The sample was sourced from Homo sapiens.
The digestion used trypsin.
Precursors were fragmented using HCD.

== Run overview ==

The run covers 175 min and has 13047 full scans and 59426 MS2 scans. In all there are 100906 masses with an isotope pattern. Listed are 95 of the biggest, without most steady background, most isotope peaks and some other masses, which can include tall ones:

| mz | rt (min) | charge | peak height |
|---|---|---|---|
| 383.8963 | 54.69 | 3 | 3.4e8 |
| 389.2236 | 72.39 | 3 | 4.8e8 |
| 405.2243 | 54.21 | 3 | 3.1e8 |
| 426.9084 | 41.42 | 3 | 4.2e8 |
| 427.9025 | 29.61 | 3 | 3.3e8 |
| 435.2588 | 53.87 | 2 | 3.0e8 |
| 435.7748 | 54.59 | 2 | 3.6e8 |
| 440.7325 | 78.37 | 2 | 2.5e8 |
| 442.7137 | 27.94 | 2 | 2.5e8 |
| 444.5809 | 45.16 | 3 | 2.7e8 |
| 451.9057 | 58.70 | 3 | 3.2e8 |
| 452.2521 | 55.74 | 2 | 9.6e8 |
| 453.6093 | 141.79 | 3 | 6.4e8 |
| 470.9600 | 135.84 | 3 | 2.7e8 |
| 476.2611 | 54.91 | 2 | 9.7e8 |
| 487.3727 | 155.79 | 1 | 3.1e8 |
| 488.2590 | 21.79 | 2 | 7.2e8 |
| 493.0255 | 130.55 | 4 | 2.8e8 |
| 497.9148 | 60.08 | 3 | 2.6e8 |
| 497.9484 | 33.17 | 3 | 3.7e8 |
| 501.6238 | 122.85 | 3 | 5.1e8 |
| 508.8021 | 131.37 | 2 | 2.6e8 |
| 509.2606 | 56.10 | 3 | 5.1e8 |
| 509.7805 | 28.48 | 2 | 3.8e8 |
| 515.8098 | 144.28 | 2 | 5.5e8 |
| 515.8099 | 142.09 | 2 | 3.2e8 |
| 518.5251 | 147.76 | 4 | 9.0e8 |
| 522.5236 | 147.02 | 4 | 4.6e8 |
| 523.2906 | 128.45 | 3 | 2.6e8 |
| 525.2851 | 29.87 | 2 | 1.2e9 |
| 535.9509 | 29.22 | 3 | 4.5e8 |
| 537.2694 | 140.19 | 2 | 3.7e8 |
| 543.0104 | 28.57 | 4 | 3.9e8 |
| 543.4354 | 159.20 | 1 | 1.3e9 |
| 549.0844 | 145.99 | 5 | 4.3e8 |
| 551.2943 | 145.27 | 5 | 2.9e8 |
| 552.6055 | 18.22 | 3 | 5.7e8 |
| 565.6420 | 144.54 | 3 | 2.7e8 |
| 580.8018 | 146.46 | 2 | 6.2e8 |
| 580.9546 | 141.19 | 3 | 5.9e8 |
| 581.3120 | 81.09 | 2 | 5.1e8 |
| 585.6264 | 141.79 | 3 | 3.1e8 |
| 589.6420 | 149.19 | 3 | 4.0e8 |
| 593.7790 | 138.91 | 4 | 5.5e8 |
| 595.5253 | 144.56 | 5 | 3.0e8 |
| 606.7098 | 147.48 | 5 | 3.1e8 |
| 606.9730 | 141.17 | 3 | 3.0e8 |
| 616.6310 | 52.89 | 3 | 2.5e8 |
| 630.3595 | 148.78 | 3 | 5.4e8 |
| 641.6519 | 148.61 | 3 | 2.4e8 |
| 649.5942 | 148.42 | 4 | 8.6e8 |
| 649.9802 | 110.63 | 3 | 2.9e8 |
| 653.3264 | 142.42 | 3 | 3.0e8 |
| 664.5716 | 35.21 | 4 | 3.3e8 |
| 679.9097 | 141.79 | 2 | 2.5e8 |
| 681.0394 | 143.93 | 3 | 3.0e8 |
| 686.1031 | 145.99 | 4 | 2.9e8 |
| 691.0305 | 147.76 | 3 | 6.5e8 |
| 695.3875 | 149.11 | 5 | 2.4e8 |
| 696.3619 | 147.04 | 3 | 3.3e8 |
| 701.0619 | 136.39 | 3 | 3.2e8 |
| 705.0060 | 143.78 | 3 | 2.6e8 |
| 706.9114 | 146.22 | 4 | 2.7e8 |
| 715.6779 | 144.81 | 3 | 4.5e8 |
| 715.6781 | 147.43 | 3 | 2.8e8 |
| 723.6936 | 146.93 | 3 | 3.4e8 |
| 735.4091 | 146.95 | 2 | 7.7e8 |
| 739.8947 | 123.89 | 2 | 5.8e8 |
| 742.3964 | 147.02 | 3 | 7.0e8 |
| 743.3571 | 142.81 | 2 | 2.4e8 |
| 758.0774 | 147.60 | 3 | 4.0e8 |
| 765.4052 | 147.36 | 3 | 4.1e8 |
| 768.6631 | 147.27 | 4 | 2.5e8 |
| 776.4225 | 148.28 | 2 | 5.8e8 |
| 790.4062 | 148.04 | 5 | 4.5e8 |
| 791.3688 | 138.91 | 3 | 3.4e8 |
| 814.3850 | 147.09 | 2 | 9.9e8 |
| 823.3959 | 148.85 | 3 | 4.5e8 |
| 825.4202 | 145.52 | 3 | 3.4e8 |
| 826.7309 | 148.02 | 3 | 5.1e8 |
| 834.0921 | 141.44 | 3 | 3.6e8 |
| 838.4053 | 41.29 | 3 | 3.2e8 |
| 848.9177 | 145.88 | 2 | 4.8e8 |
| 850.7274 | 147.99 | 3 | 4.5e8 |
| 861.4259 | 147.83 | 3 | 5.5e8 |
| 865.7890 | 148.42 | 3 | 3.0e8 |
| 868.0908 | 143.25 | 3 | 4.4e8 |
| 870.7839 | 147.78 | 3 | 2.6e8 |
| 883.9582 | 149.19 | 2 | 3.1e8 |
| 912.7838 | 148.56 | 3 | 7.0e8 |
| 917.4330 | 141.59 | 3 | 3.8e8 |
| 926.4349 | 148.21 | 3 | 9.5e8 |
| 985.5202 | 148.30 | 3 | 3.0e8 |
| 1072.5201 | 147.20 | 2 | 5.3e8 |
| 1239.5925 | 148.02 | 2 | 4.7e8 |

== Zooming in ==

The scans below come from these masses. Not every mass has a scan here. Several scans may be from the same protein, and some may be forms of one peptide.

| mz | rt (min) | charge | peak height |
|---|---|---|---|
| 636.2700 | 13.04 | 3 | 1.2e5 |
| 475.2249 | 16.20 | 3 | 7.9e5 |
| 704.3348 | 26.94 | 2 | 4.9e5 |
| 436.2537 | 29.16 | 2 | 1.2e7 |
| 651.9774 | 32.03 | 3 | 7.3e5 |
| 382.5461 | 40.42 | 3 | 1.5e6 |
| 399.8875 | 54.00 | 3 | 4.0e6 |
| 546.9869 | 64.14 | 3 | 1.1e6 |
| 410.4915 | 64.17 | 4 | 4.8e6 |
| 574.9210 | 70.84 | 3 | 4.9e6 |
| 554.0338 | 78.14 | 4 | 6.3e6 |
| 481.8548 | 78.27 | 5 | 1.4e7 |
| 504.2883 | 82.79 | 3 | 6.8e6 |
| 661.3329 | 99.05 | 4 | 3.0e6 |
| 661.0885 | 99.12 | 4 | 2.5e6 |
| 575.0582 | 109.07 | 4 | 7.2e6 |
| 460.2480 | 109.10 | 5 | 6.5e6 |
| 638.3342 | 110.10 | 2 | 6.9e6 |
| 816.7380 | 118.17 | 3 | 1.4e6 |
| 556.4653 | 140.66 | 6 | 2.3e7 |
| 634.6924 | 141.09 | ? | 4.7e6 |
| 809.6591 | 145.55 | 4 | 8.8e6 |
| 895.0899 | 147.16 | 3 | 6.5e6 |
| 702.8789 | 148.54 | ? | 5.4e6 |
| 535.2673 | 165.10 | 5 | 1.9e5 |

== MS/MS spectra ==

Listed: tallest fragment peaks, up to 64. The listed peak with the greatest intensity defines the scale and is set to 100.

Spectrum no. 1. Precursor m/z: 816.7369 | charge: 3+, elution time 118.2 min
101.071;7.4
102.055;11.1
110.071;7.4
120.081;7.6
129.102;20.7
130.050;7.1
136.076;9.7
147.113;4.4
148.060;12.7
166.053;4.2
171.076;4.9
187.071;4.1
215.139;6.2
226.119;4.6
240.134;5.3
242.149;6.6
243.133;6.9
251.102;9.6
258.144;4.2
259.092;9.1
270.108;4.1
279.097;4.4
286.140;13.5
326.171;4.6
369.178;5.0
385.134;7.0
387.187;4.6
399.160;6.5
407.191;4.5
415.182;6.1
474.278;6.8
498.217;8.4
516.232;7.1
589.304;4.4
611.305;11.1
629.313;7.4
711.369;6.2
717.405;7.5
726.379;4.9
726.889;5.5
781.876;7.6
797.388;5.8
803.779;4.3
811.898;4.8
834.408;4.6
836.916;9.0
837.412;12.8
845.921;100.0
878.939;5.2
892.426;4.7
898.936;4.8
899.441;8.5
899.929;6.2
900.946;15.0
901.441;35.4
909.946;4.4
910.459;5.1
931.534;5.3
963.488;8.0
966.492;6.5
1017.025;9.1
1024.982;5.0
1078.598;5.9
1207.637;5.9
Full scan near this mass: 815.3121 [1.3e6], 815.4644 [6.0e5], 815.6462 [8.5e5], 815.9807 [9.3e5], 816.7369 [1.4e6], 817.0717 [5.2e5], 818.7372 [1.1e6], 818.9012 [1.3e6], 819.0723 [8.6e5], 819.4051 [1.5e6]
Proposed sequence: GDLETLQPGDDVEFTIKDRNGK selected as M+1 (near certain)
From: Cold shock domain-containing protein E1 (CSDE1, O75534)
Matched peaks: 101.071 is imm. Q, 102.055 is imm. E, 120.081 is imm. F, 129.102 is y1-18, 147.113 is y1, 215.139 is internal-TL, 226.119 is internal-QP, 242.149 is internal-LQ, 243.133 is internal-LE, 258.144 is a3, 270.108 is internal-PGD, 286.140 is b3, 385.134 is internal-PGDD, 387.187 is a4, 415.182 is b4, 474.278 is y4, 498.217 is b5-18, 516.232 is b5, 589.304 is y5, 611.305 is b6-18, 629.313 is b6, 711.369 is y12^2, 717.405 is y6, 797.388 is y14^2, 836.916 is y15-18^2, 837.412 is y15-18^2 13C, 845.921 is y15^2, 900.946 is y16-18^2, 901.441 is y16-17^2, 909.946 is y16^2, 931.534 is y8, 966.492 is y17^2, 1017.025 is y18^2, 1078.598 is y9, 1207.637 is y10

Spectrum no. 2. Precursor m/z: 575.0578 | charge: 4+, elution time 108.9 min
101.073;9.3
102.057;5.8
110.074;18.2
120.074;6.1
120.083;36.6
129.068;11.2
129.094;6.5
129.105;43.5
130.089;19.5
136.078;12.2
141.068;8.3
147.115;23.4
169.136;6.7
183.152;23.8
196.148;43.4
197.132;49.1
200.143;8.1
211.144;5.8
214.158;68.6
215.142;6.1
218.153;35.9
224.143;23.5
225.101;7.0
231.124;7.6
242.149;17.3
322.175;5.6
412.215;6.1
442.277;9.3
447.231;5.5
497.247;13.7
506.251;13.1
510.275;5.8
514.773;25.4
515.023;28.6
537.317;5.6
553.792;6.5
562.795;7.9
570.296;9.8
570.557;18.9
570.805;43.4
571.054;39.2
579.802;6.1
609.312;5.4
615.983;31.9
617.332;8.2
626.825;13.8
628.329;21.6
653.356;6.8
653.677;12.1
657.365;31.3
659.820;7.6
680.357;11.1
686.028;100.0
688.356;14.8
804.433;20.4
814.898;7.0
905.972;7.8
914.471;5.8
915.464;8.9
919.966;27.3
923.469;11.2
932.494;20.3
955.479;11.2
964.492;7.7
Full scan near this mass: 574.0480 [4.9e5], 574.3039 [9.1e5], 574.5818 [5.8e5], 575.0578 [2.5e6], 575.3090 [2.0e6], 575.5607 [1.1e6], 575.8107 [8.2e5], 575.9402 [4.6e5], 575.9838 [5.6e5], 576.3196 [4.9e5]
Proposed sequence: QLPIHRDGFSTLQFPRGEAK (near certain)
From: Disks large-associated protein 4 (DLGAP4, Q9Y2H0)
Matched peaks: 211.144 is internal-LP, 242.149 is b2, 322.175 is b3-17, 514.773 is y18^4, 515.023 is y18^4 13C, 570.296 is y15^3, 570.557 is parent-18^4, 570.805 is parent-17^4, 571.054 is parent-17^4 13C, 615.983 is y16^3, 617.332 is y11^2, 626.825 is b11^2, 653.677 is y17^3, 657.365 is y6, 686.028 is y18^3, 804.433 is y7, 915.464 is y8-17, 923.469 is y16^2, 932.494 is y8

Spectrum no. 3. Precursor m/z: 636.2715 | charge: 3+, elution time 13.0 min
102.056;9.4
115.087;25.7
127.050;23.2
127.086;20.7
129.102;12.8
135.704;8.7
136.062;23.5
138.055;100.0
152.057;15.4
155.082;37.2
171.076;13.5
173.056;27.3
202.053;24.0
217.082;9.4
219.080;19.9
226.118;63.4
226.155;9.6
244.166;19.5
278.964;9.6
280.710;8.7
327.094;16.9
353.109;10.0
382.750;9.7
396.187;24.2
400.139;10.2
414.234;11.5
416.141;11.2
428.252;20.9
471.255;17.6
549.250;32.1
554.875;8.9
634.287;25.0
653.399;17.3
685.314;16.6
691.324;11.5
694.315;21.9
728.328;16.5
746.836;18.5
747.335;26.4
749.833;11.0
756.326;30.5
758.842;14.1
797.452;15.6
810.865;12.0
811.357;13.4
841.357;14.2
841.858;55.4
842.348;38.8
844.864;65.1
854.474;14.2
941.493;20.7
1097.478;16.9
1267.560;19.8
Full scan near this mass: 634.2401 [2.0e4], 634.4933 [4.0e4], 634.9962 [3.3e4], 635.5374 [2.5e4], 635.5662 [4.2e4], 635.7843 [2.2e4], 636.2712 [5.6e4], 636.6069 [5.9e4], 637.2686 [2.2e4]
Proposed sequence: AM(+15.99)GDEDSDESGGSPKPSPK (near certain)
From: Disks large-associated protein 4 (DLGAP4, Q9Y2H0)
Matched peaks: 102.056 is imm. E, 129.102 is y1-18, 155.082 is b2-64, 219.080 is b2, 226.155 is y2-18, 244.166 is y2, 428.252 is y4, 471.255 is y10^2, 653.399 is y6, 685.314 is y14-18^2, 694.315 is y14^2, 749.833 is y15-18^2, 758.842 is y15^2, 797.452 is y8, 844.864 is y17^2, 854.474 is y9

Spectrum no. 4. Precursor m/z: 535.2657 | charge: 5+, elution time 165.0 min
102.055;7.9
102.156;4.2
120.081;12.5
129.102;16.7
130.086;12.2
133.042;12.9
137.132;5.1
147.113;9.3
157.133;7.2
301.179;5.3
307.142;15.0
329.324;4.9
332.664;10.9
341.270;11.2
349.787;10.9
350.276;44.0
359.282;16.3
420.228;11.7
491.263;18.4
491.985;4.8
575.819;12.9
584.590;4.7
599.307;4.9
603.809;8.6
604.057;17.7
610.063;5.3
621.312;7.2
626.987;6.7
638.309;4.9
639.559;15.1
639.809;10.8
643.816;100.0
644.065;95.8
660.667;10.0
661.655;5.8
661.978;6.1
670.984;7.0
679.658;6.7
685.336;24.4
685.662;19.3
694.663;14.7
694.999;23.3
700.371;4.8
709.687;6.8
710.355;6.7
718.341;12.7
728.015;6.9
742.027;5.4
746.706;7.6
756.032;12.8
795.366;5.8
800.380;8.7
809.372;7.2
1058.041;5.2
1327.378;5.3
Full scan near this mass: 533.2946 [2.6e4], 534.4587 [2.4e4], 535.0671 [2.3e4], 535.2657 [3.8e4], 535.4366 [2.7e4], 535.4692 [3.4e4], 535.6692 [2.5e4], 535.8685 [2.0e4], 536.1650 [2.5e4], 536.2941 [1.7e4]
Proposed sequence: unknown

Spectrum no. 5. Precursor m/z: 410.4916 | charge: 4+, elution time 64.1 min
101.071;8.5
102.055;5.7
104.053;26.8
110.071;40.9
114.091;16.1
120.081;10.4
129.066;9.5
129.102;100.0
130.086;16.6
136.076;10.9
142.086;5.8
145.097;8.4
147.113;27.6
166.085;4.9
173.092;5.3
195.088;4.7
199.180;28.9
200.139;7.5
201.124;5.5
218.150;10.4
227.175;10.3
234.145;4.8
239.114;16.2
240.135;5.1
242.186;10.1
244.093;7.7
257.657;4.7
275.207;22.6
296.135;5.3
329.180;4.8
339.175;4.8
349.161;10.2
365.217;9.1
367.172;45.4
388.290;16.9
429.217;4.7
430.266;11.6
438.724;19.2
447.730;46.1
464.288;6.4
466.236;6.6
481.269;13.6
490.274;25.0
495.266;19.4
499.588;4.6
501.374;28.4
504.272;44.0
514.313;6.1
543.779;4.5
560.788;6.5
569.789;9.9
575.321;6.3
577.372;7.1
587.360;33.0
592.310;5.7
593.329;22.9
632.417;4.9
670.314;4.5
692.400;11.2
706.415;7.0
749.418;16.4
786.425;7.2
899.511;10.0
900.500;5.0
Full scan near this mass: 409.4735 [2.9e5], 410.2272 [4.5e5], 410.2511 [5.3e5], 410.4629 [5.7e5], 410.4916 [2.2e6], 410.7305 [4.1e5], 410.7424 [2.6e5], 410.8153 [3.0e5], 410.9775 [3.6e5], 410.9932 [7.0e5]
Proposed sequence: HTGAVSARNIMLLKK (near certain)
From: Cold shock domain-containing protein E1 (CSDE1, O75534)
Matched peaks: 101.071 is internal-GA-28, 104.053 is imm. M, 110.071 is imm. H, 129.066 is internal-GA, 129.102 is y1-18, 130.086 is y1-17, 147.113 is y1, 199.180 is internal-LL-28, 227.175 is internal-LL, 239.114 is b2, 242.186 is internal-LK, 275.207 is y2, 296.135 is b3, 329.180 is internal-TGAV, 339.175 is a4, 349.161 is b4-18, 367.172 is b4, 388.290 is y3, 429.217 is internal-SARN, 438.724 is b9-18^2, 447.730 is b9^2, 466.236 is b5, 495.266 is b10-18^2, 501.374 is y4, 504.272 is b10^2, 560.788 is b11-18^2, 569.789 is b11^2, 587.360 is y10^2, 632.417 is y5

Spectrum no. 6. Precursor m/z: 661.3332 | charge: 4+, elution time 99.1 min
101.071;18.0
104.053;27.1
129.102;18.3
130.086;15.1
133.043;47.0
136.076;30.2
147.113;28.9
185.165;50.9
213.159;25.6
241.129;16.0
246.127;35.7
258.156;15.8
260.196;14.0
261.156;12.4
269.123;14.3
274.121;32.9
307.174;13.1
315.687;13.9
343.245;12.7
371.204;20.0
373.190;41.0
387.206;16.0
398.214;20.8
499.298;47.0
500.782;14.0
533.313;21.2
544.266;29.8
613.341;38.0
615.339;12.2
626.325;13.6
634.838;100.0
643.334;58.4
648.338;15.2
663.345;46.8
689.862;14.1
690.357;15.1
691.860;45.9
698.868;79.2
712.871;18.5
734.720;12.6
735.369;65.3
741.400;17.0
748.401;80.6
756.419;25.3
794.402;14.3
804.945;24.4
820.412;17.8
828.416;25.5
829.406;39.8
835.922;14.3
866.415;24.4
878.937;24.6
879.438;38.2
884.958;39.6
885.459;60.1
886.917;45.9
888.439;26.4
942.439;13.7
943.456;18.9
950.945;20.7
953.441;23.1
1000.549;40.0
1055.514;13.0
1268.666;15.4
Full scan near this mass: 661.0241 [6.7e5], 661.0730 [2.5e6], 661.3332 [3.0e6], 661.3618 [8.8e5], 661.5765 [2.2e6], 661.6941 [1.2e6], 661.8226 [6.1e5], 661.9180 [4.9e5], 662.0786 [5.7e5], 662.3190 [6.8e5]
Proposed sequence: RQMQVLETC(+57.02)VATVGRVSNVDHNK selected as M+1 (very likely)
From: Large ribosomal subunit protein uL2m (MRPL2, Q5T653)
Matched peaks: 101.071 is imm. Q, 104.053 is imm. M, 129.102 is y1-18, 130.086 is y1-17, 133.043 is imm. C(cam), 147.113 is y1, 261.156 is y2, 398.214 is y3, 544.266 is b4, 615.339 is a5, 643.334 is b5, 663.345 is y12^2, 689.862 is y13-18^2, 690.357 is y13-17^2, 698.868 is y13^2, 748.401 is y14^2, 756.419 is b6, 794.402 is b21^3, 828.416 is y15^2, 878.937 is y16^2, 879.438 is y16^2 13C, 885.459 is b7, 943.456 is y17^2

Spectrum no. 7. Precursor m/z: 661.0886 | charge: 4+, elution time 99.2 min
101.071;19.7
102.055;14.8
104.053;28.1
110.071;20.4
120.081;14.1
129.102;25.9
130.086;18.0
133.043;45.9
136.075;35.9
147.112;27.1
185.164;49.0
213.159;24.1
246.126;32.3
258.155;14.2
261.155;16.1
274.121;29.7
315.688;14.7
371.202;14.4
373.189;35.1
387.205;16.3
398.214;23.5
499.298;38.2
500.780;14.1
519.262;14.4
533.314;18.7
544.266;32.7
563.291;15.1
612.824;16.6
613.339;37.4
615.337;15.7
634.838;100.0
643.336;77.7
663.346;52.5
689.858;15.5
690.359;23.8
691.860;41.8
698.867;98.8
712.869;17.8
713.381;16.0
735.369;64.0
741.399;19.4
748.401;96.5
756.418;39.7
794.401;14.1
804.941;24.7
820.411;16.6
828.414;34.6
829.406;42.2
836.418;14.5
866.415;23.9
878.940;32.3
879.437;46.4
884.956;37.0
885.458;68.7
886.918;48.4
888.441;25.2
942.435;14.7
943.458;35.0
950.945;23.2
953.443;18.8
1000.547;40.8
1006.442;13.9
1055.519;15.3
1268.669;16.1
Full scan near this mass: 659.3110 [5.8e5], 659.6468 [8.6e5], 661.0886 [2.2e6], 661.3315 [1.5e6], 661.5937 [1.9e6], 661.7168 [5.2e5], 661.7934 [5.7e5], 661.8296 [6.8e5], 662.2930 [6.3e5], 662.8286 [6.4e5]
Proposed sequence: RQMQVLETC(+57.02)VATVGRVSNVDHNK (near certain)
From: Large ribosomal subunit protein uL2m (MRPL2, Q5T653)
Matched peaks: 101.071 is imm. Q, 102.055 is imm. E, 104.053 is imm. M, 110.071 is imm. H, 129.102 is y1-18, 130.086 is y1-17, 133.043 is imm. C(cam), 147.112 is y1, 261.155 is y2, 398.214 is y3, 544.266 is b4, 563.291 is y10^2, 612.824 is y11^2, 615.337 is a5, 643.336 is b5, 663.346 is y12^2, 689.858 is y13-18^2, 690.359 is y13-17^2, 698.867 is y13^2, 748.401 is y14^2, 756.418 is b6, 794.401 is b21^3, 828.414 is y15^2, 878.940 is y16^2, 879.437 is y16^2 13C, 885.458 is b7, 943.458 is y17^2

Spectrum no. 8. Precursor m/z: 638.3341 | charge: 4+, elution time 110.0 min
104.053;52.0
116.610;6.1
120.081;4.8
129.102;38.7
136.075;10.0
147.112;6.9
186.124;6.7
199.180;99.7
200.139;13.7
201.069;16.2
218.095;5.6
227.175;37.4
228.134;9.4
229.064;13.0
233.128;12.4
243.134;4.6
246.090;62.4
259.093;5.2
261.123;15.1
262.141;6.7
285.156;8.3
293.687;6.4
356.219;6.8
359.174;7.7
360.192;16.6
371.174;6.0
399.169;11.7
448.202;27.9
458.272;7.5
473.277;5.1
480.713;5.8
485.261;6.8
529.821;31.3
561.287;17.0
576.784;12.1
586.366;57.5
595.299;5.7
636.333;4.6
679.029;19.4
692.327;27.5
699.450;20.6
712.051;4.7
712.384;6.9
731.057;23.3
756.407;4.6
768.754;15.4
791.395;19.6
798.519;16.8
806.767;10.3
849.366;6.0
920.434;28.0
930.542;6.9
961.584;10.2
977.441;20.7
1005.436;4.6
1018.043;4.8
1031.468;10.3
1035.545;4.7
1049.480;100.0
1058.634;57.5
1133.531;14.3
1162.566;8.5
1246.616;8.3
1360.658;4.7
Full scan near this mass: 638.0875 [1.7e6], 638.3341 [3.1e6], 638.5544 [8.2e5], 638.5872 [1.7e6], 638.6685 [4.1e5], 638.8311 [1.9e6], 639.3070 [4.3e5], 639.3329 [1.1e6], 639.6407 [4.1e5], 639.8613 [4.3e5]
Proposed sequence: no reliable match
Seems to contain ions of: LIEEVMIGEDK [z=2] - 147.112 is y1, 227.175 is b2, 262.141 is y2, 356.219 is b3, 448.202 is y4, 485.261 is b4, 561.287 is y5, 692.327 is y6, 791.395 is y7, 920.434 is y8, 1049.480 is y9, 1162.566 is y10

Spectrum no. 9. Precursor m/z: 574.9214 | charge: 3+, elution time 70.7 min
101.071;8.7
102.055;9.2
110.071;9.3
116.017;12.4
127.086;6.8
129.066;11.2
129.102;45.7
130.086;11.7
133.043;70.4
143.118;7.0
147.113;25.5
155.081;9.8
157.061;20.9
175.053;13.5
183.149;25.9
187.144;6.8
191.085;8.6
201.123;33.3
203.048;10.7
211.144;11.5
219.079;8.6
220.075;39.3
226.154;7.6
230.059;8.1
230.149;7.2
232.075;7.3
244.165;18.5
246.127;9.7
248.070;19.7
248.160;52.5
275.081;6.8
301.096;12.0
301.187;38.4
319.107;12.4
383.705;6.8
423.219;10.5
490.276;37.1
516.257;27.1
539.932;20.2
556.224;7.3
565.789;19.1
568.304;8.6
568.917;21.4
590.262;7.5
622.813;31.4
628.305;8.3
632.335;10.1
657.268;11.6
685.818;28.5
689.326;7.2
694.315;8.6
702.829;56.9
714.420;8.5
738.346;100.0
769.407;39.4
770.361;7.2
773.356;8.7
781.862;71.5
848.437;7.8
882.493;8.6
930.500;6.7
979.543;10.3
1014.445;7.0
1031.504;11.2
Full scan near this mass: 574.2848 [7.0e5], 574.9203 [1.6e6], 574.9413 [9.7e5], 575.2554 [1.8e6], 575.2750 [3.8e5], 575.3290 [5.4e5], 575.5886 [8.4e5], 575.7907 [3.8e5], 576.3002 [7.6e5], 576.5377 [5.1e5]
Proposed sequence: C(+57.02)SAC(+57.02)NVWRVC(+57.02)EGPK (near certain)
From: Cold shock domain-containing protein E1 (CSDE1, O75534)
Matched peaks: 102.055 is imm. E, 127.086 is internal-GP-28, 129.102 is y1-18, 130.086 is y1-17, 133.043 is a1, 147.113 is y1, 155.081 is internal-GP, 220.075 is a2, 226.154 is y2-18, 230.059 is b2-18, 232.075 is internal-AC(+57.02), 244.165 is y2, 248.070 is b2, 275.081 is internal-C(+57.02)N, 301.096 is b3-18, 301.187 is y3, 319.107 is b3, 423.219 is y7^2, 516.257 is y8^2, 565.789 is y9^2, 568.917 is parent-18^3, 590.262 is y5, 622.813 is y10^2, 689.326 is y6, 694.315 is y11-17^2, 702.829 is y11^2, 738.346 is y12^2, 773.356 is y13-17^2, 781.862 is y13^2, 1031.504 is y8

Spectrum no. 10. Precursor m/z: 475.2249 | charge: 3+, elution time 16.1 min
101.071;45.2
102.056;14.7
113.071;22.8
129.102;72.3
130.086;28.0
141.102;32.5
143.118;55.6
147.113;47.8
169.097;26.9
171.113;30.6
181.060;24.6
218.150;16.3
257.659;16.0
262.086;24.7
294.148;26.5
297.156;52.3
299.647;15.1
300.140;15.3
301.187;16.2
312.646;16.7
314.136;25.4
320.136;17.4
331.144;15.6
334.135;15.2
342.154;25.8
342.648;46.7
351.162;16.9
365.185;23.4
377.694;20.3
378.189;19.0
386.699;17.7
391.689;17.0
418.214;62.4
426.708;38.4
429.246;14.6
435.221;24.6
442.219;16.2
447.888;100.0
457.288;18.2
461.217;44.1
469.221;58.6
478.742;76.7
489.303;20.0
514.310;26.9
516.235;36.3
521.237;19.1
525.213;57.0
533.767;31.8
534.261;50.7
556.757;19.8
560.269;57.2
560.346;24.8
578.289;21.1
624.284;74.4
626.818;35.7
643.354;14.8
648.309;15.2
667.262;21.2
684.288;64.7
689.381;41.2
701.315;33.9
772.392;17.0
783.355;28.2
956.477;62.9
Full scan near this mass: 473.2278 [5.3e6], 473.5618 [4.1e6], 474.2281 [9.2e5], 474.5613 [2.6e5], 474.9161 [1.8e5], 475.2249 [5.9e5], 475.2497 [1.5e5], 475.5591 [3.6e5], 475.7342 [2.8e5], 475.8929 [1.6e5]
Proposed sequence: QARC(+57.02)QGVVC(+57.02)AM(+15.99)K (near certain)
From: Cold shock domain-containing protein E1 (CSDE1, O75534)
Matched peaks: 101.071 is a1, 129.102 is y1-18, 130.086 is y1-17, 147.113 is y1, 294.148 is y2, 301.187 is y3-64, 312.646 is y5^2, 314.136 is b5-17^2, 331.144 is internal-VC(+57.02)A, 342.154 is b6-18^2, 342.648 is b6-17^2, 351.162 is b6^2, 365.185 is y3, 391.689 is b7-18^2, 461.217 is y4-64, 469.221 is parent-18^3, 516.235 is b4, 521.237 is b9-18^2, 525.213 is y4, 556.757 is b10-18^2, 624.284 is y5, 648.309 is y11^2, 684.288 is b6-17, 701.315 is b6, 783.355 is b7-17
Likely also present: VAPAQPSEEGPGRK [z=3] - 171.113 is b2, 457.288 is y4, 514.310 is y5, 643.354 is y6, 772.392 is y7, 956.477 is y9

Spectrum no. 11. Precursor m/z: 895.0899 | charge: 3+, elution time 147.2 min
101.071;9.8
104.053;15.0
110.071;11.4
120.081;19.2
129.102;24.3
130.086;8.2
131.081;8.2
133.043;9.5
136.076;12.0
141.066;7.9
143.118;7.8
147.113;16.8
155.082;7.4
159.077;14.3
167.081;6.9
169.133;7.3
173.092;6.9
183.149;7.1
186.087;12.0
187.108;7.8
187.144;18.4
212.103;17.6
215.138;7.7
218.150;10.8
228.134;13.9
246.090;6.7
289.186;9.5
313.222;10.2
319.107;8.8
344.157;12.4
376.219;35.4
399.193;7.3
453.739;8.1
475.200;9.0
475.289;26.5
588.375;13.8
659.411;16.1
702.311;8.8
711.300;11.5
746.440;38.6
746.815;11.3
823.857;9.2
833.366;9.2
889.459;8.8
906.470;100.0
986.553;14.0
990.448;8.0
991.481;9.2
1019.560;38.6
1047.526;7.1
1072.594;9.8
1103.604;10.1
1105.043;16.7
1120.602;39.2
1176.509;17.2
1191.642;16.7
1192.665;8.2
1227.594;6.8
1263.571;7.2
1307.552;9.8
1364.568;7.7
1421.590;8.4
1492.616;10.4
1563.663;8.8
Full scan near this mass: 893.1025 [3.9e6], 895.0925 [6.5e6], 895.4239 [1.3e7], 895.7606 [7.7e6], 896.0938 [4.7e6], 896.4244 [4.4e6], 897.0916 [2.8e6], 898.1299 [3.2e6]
Proposed sequence: ASANMDLMRADMGGAATIC(+57.02)SAIVSAAK (near certain)
From: Cytosol aminopeptidase (LAP3, P28838)
Matched peaks: 104.053 is imm. M, 129.102 is y1-18, 130.086 is y1-17, 131.081 is a2, 133.043 is imm. C(cam), 141.066 is b2-18, 147.113 is y1, 155.082 is internal-AT-18, 159.077 is b2, 173.092 is internal-AT, 186.087 is internal-AN, 187.108 is internal-VS, 187.144 is internal-TI-28, 212.103 is b3-18, 215.138 is internal-TI, 218.150 is y2, 246.090 is internal-NM, 289.186 is y3, 319.107 is internal-C(+57.02)SA, 344.157 is b4, 376.219 is y4, 453.739 is y9^2, 475.200 is b5, 475.289 is y5, 588.375 is y6, 659.411 is y7, 711.300 is b14^2, 746.440 is y8, 746.815 is b15^2, 823.857 is b17-18^2, 906.470 is y9, 990.448 is b9, 1019.560 is y10, 1047.526 is y21^2, 1105.043 is y22^2, 1120.602 is y11, 1176.509 is b11, 1191.642 is y12, 1227.594 is y24^2, 1307.552 is b12, 1364.568 is b13, 1421.590 is b14, 1492.616 is b15, 1563.663 is b16

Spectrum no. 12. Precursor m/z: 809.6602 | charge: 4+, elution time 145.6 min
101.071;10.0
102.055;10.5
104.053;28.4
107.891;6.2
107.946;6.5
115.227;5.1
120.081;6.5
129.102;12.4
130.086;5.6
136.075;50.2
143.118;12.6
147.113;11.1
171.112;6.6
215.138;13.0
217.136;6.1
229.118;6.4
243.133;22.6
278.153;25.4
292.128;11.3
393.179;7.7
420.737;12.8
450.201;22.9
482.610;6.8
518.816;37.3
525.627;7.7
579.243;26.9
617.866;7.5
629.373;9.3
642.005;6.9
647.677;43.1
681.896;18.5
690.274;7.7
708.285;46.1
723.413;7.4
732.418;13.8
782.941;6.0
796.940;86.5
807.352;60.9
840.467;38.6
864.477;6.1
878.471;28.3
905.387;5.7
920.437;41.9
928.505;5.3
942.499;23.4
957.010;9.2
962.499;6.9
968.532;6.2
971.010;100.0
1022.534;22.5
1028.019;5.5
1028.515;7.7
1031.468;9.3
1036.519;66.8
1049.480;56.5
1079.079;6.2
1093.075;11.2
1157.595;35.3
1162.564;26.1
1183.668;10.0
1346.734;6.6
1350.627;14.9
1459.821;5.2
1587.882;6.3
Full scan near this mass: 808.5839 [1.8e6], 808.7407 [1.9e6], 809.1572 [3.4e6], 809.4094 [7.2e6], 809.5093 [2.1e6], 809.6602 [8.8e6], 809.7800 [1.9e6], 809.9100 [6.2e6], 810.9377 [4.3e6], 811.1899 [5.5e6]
Proposed sequence: VIRPLRSVDPTQTEYQGMIEIVEEGDMK selected as M+2 (near certain)
From: Cold shock domain-containing protein E1 (CSDE1, O75534)
Matched peaks: 101.071 is imm. Q, 102.055 is imm. E, 104.053 is imm. M, 129.102 is y1-18, 130.086 is y1-17, 136.075 is imm. Y, 147.113 is y1, 215.138 is internal-IE-28, 229.118 is internal-VE, 243.133 is internal-IE, 278.153 is y2, 292.128 is internal-YQ, 393.179 is y3, 450.201 is y4, 518.816 is b9^2, 579.243 is y5, 617.866 is b11^2, 647.677 is b17^3, 681.896 is b12^2, 690.274 is y6-18, 708.285 is y6, 723.413 is b13-18^2, 732.418 is b13^2, 796.940 is b14^2, 807.352 is y7, 878.471 is b15^2, 920.437 is y8, 942.499 is b16^2, 962.499 is b17-17^2, 971.010 is b17^2, 1028.019 is b18-17^2, 1028.515 is b18-17^2 13C, 1031.468 is y9-18, 1049.480 is y9, 1093.075 is b19^2, 1157.595 is b20^2, 1162.564 is y10, 1350.627 is y12

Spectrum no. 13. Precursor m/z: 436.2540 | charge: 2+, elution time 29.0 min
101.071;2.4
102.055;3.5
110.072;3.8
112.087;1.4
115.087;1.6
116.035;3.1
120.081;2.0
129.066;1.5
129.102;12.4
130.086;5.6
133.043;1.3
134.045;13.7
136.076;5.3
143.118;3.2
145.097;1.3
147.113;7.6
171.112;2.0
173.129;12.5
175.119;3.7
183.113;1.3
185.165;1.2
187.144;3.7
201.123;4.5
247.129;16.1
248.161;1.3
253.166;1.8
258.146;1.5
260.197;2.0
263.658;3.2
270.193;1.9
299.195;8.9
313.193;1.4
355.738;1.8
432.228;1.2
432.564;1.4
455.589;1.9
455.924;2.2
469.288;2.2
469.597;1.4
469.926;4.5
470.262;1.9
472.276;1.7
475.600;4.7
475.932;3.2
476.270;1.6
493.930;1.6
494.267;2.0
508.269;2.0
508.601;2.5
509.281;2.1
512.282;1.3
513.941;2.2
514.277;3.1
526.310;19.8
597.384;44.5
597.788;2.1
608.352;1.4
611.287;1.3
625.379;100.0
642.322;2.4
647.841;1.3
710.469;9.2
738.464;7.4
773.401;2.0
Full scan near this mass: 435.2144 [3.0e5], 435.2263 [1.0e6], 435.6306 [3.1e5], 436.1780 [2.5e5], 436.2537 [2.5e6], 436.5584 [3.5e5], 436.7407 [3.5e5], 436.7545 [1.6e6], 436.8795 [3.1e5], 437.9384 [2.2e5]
Proposed sequence: IRQAGVID (near certain)
From: Cold shock domain-containing protein E1 (CSDE1, O75534)
Matched peaks: 101.071 is imm. Q, 112.087 is imm. R-17, 116.035 is y1-18, 129.066 is internal-AG, 134.045 is y1, 247.129 is y2, 253.166 is b2-17, 263.658 is b5^2, 270.193 is b2, 313.193 is b6^2, 469.288 is b4, 509.281 is b5-17, 526.310 is b5, 597.384 is a6, 608.352 is b6-17, 625.379 is b6, 710.469 is a7, 738.464 is b7

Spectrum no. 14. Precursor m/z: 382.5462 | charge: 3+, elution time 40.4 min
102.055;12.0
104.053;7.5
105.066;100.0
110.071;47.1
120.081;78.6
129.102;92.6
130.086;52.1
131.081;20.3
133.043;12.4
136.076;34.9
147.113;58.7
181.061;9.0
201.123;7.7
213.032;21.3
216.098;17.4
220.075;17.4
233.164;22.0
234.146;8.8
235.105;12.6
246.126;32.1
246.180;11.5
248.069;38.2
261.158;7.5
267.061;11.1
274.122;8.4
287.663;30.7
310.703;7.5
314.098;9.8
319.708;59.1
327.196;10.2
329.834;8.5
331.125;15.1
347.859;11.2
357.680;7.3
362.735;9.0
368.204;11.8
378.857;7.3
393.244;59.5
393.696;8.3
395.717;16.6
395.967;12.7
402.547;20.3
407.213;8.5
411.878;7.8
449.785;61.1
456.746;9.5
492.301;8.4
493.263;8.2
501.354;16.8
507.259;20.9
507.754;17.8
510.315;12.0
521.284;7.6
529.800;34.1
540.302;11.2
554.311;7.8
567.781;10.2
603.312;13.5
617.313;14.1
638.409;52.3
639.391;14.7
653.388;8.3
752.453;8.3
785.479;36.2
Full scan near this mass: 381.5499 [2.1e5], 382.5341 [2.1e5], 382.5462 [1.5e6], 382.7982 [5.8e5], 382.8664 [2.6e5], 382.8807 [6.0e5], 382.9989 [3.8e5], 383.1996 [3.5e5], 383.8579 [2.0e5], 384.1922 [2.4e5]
Proposed sequence: SC(+57.02)LFHRVVK (near certain)
From: Peptidyl-prolyl cis-trans isomerase G (PPIG, Q13427)
Matched peaks: 110.071 is imm. H, 120.081 is imm. F, 129.102 is y1-18, 130.086 is y1-17, 133.043 is imm. C(cam), 147.113 is y1, 220.075 is a2, 233.164 is internal-LF-28, 246.126 is internal-C(+57.02)L-28, 246.180 is y2, 248.069 is b2, 261.158 is internal-LF, 274.122 is internal-C(+57.02)L, 319.708 is y5^2, 393.244 is y6^2, 449.785 is y7^2, 492.301 is internal-HRVV, 501.354 is y4, 521.284 is y8-17^2, 529.800 is y8^2, 540.302 is internal-FHRV, 638.409 is y5, 785.479 is y6

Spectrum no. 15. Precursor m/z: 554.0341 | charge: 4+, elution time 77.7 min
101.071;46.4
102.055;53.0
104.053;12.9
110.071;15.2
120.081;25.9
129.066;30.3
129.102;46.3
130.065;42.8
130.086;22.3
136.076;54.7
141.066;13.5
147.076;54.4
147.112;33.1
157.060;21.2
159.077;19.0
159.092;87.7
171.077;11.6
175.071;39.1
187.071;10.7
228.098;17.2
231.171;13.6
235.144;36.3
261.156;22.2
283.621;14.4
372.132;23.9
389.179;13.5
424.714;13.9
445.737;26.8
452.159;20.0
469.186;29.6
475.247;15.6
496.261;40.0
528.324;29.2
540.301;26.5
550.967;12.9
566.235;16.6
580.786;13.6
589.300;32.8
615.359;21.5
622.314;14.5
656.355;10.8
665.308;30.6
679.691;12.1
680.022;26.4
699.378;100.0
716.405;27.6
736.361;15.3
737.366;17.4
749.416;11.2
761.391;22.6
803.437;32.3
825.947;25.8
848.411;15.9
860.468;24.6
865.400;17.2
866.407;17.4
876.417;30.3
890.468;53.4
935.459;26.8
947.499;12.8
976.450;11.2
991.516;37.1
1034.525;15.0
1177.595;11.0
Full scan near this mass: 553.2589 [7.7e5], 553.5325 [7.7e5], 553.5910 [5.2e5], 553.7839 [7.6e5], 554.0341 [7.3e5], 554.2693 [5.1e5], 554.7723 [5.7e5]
Proposed sequence: SSAIRYQEVWTSSTSPRQK selected as M+2 (near certain)
From: Inactive tyrosine-protein kinase PEAK1 (PEAK1, Q9H792)
Matched peaks: 101.071 is imm. Q, 102.055 is imm. E, 129.102 is y1-18, 130.086 is y1-17, 136.076 is imm. Y, 141.066 is internal-SA-18, 147.076 is a2, 147.112 is y1, 157.060 is b2-18, 159.077 is internal-SA, 159.092 is imm. W, 175.071 is b2, 228.098 is b3-18, 445.737 is y8^2, 496.261 is y9^2, 528.324 is y4, 580.786 is y10-17^2, 589.300 is y10^2, 615.359 is y5, 679.691 is y17^3, 680.022 is y17^3 13C, 699.378 is y6-17, 716.405 is y6, 803.437 is y7, 890.468 is y8, 935.459 is b8, 991.516 is y9, 1034.525 is b9, 1177.595 is y10

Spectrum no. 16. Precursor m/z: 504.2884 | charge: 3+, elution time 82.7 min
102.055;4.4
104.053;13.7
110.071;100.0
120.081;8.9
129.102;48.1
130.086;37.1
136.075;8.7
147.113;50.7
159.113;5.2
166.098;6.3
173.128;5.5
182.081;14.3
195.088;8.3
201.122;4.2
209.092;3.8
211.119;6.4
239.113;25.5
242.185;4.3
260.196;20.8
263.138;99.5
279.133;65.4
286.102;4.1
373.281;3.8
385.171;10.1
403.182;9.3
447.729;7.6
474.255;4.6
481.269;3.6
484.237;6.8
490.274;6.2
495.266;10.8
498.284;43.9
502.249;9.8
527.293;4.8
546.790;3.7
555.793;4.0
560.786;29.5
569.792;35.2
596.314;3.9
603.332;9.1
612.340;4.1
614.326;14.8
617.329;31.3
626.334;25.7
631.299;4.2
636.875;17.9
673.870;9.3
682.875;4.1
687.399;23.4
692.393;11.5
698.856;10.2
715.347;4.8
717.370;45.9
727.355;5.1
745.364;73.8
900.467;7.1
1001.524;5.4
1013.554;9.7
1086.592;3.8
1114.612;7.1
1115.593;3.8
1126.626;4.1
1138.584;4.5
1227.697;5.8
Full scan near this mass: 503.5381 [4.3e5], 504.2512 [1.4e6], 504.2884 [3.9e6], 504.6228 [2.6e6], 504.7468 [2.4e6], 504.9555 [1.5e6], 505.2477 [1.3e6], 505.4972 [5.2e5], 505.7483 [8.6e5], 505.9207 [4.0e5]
Compared with scan 5, this peptide measures about 128.09 Da lighter. Shared peaks include scan 5's b2, b9^2, b11^2 and y1. Shifted by that mass: that scan's y3 to 260.196 (y2 here), y4 to 373.281 (y3 here).
Proposed sequence: HTGAVSARNIMLLK (very likely)
From: Cold shock domain-containing protein E1 (CSDE1, O75534)
Matched peaks: 104.053 is imm. M, 110.071 is imm. H, 129.102 is y1-18, 130.086 is y1-17, 147.113 is y1, 211.119 is a2, 239.113 is b2, 242.185 is y2-18, 260.196 is y2, 373.281 is y3, 447.729 is b9^2, 495.266 is b10-18^2, 498.284 is parent-18^3, 560.786 is b11-18^2, 569.792 is b11^2, 617.329 is b12-18^2, 626.334 is b12^2, 636.875 is y12^2, 673.870 is b13-18^2, 682.875 is b13^2, 687.399 is y13^2, 1138.584 is b11

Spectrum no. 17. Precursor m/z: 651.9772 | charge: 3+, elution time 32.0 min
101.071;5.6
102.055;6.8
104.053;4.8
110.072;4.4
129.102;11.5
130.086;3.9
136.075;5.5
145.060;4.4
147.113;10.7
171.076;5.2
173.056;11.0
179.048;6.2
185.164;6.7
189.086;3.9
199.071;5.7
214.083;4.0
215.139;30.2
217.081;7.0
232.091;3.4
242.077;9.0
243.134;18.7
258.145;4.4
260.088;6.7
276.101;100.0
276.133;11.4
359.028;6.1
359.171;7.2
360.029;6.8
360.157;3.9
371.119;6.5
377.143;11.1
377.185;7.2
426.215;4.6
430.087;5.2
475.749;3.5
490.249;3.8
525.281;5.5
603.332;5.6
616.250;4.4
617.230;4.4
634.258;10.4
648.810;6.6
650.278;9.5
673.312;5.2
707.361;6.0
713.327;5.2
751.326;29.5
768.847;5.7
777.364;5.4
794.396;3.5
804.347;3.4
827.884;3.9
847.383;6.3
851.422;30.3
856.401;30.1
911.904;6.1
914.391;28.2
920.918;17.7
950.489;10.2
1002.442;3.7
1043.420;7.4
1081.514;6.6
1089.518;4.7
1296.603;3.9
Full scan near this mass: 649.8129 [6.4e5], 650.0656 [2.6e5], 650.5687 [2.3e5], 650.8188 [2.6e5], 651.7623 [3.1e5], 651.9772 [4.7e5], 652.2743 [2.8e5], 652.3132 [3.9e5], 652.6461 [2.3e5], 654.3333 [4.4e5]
Proposed sequence: IEGTQESQMVGSSSTREK (near certain)
From: Inactive tyrosine-protein kinase PEAK1 (PEAK1, Q9H792)
Matched peaks: 101.071 is imm. Q, 102.055 is imm. E, 104.053 is imm. M, 129.102 is y1-18, 130.086 is y1-17, 147.113 is y1, 214.083 is internal-GSS-18, 215.139 is a2, 232.091 is internal-GSS, 243.134 is b2, 258.145 is y2-18, 359.171 is internal-QMV, 426.215 is y8^2, 475.749 is y9^2, 648.810 is y12^2, 707.361 is y6, 713.327 is y13^2, 768.847 is y14-17^2, 777.364 is y14^2, 794.396 is y7, 827.884 is y15^2, 847.383 is y16-18^2, 851.422 is y8, 856.401 is y16^2, 911.904 is y17-18^2, 920.918 is y17^2, 950.489 is y9, 1081.514 is y10, 1296.603 is y12

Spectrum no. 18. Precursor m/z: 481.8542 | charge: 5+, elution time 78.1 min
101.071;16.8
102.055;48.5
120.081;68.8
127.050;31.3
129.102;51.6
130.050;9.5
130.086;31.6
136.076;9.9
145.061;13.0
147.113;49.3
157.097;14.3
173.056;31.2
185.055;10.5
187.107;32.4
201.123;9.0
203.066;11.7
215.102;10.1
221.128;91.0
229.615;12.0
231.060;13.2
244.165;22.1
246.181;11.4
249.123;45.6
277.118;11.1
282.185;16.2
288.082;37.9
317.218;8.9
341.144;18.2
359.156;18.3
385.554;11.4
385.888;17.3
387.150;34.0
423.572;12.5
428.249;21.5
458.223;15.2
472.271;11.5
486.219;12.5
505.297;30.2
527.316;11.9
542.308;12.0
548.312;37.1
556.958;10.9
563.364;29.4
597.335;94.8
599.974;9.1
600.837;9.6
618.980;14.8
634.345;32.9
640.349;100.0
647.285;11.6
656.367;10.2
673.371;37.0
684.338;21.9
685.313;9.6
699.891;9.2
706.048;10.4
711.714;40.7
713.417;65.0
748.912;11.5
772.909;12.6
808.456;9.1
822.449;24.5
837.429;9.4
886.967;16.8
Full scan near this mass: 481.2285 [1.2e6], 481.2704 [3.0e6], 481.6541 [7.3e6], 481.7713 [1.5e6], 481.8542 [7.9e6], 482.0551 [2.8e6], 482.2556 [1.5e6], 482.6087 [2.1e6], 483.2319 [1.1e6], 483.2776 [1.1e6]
Proposed sequence: VGDDVEFEVSSDRRTGKPIAVK selected as M+1 (near certain)
From: Cold shock domain-containing protein E1 (CSDE1, O75534)
Matched peaks: 102.055 is imm. E, 120.081 is imm. F, 129.102 is a2, 130.086 is y1-17, 145.061 is internal-GD-28, 147.113 is y1, 157.097 is b2, 173.056 is internal-GD, 185.055 is internal-SD-18, 187.107 is internal-VS, 203.066 is internal-SD, 215.102 is internal-DV, 231.060 is internal-DD, 246.181 is y2, 249.123 is internal-EF-28, 277.118 is internal-EF, 288.082 is internal-GDD, 317.218 is y3, 359.156 is a4, 387.150 is b4, 458.223 is a5, 472.271 is y13^3, 486.219 is b5, 505.297 is y14^3, 548.312 is y15^3, 563.364 is y10^2, 597.335 is y16^3, 640.349 is y17^3, 673.371 is y18^3, 711.714 is y19^3

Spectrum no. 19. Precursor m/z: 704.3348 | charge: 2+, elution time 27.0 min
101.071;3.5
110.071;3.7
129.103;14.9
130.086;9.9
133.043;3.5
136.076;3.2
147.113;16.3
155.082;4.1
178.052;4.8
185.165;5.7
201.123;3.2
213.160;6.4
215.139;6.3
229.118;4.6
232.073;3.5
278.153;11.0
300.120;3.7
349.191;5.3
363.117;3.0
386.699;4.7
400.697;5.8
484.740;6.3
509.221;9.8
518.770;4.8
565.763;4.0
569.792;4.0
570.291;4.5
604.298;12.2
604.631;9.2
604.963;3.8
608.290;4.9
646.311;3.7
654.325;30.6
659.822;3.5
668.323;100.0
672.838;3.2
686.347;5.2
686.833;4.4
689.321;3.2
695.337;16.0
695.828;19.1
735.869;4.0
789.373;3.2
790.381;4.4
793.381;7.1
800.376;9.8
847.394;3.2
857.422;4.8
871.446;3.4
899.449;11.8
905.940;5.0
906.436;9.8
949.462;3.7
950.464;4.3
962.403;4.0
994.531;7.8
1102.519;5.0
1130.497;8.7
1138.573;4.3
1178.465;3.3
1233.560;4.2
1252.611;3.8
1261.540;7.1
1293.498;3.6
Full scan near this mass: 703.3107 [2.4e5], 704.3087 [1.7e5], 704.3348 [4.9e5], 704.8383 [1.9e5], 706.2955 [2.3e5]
Compared with scan 10, the neutral mass is about 16.00 Da lighter. Shared peaks include that scan's y1. Shifted by that mass: scan 10's y2 to 278.153, y3 to 349.191, y4 to 509.221, y5 to 608.290.
Proposed sequence: QARC(+57.02)QGVVC(+57.02)AMK (very likely)
From: Cold shock domain-containing protein E1 (CSDE1, O75534)
Matched peaks: 101.071 is a1, 129.103 is y1-18, 130.086 is y1-17, 133.043 is imm. C(cam), 147.113 is y1, 278.153 is y2, 349.191 is y3, 363.117 is internal-C(+57.02)AM, 400.697 is b7^2, 509.221 is y4, 565.763 is b10^2, 608.290 is y5, 695.337 is parent-18^2, 695.828 is parent-17^2, 800.376 is b7, 899.449 is b8

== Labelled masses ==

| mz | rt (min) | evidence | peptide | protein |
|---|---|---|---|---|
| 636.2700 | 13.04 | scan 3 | AM(+15.99)GDEDSDESGGSPKPSPK | DLGAP4 |
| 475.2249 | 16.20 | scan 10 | QARC(+57.02)QGVVC(+57.02)AM(+15.99)K | CSDE1 |
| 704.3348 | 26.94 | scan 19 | QARC(+57.02)QGVVC(+57.02)AMK | CSDE1 |
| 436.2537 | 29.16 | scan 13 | IRQAGVID | CSDE1 |
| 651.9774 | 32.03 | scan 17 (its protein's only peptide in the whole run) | IEGTQESQMVGSSSTREK | PEAK1 (rests on one peptide) |
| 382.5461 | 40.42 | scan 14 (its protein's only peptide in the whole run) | SC(+57.02)LFHRVVK | PPIG (rests on one peptide) |
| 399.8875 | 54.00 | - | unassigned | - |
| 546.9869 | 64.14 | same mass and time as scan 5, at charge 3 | HTGAVSARNIMLLKK | CSDE1 |
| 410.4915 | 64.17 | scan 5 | HTGAVSARNIMLLKK | CSDE1 |
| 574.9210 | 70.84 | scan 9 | C(+57.02)SAC(+57.02)NVWRVC(+57.02)EGPK | CSDE1 |
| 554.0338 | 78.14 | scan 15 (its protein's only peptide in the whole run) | SSAIRYQEVWTSSTSPRQK selected as M+2 | PEAK1 (rests on one peptide) |
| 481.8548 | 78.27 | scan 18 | VGDDVEFEVSSDRRTGKPIAVK selected as M+1 | CSDE1 |
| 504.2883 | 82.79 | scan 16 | HTGAVSARNIMLLK | CSDE1 |
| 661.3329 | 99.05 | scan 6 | RQMQVLETC(+57.02)VATVGRVSNVDHNK selected as M+1 | MRPL2 |
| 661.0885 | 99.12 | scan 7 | RQMQVLETC(+57.02)VATVGRVSNVDHNK | MRPL2 |
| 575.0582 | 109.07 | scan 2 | QLPIHRDGFSTLQFPRGEAK | DLGAP4 |
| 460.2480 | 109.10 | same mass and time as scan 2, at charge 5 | QLPIHRDGFSTLQFPRGEAK | DLGAP4 |
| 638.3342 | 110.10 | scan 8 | unassigned | - |
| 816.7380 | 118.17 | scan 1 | GDLETLQPGDDVEFTIKDRNGK selected as M+1 | CSDE1 |
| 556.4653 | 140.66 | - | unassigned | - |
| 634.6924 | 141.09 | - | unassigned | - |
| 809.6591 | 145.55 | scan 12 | VIRPLRSVDPTQTEYQGMIEIVEEGDMK selected as M+2 | CSDE1 |
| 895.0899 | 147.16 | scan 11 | ASANMDLMRADMGGAATIC(+57.02)SAIVSAAK | LAP3 |
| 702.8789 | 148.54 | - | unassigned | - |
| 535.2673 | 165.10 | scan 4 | unassigned | - |

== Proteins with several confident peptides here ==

- Scans 1, 5, 9, 10, 12, 13, 16, 18 and 19: 8 peptides of Cold shock domain-containing protein E1 (CSDE1, O75534). These scans cover residues 65-86, 167-181, 183-194, 218-239, 601-628, 730-743 and 791-798 of its 798 residues.
- Scans 2 and 3: 2 peptides of Disks large-associated protein 4 (DLGAP4, Q9Y2H0). These scans cover residues 111-130 and 372-390 of its 992 residues.
- Scans 15 and 17: 2 peptides of Inactive tyrosine-protein kinase PEAK1 (PEAK1, Q9H792). These scans cover residues 526-544 and 745-762 of its 1746 residues.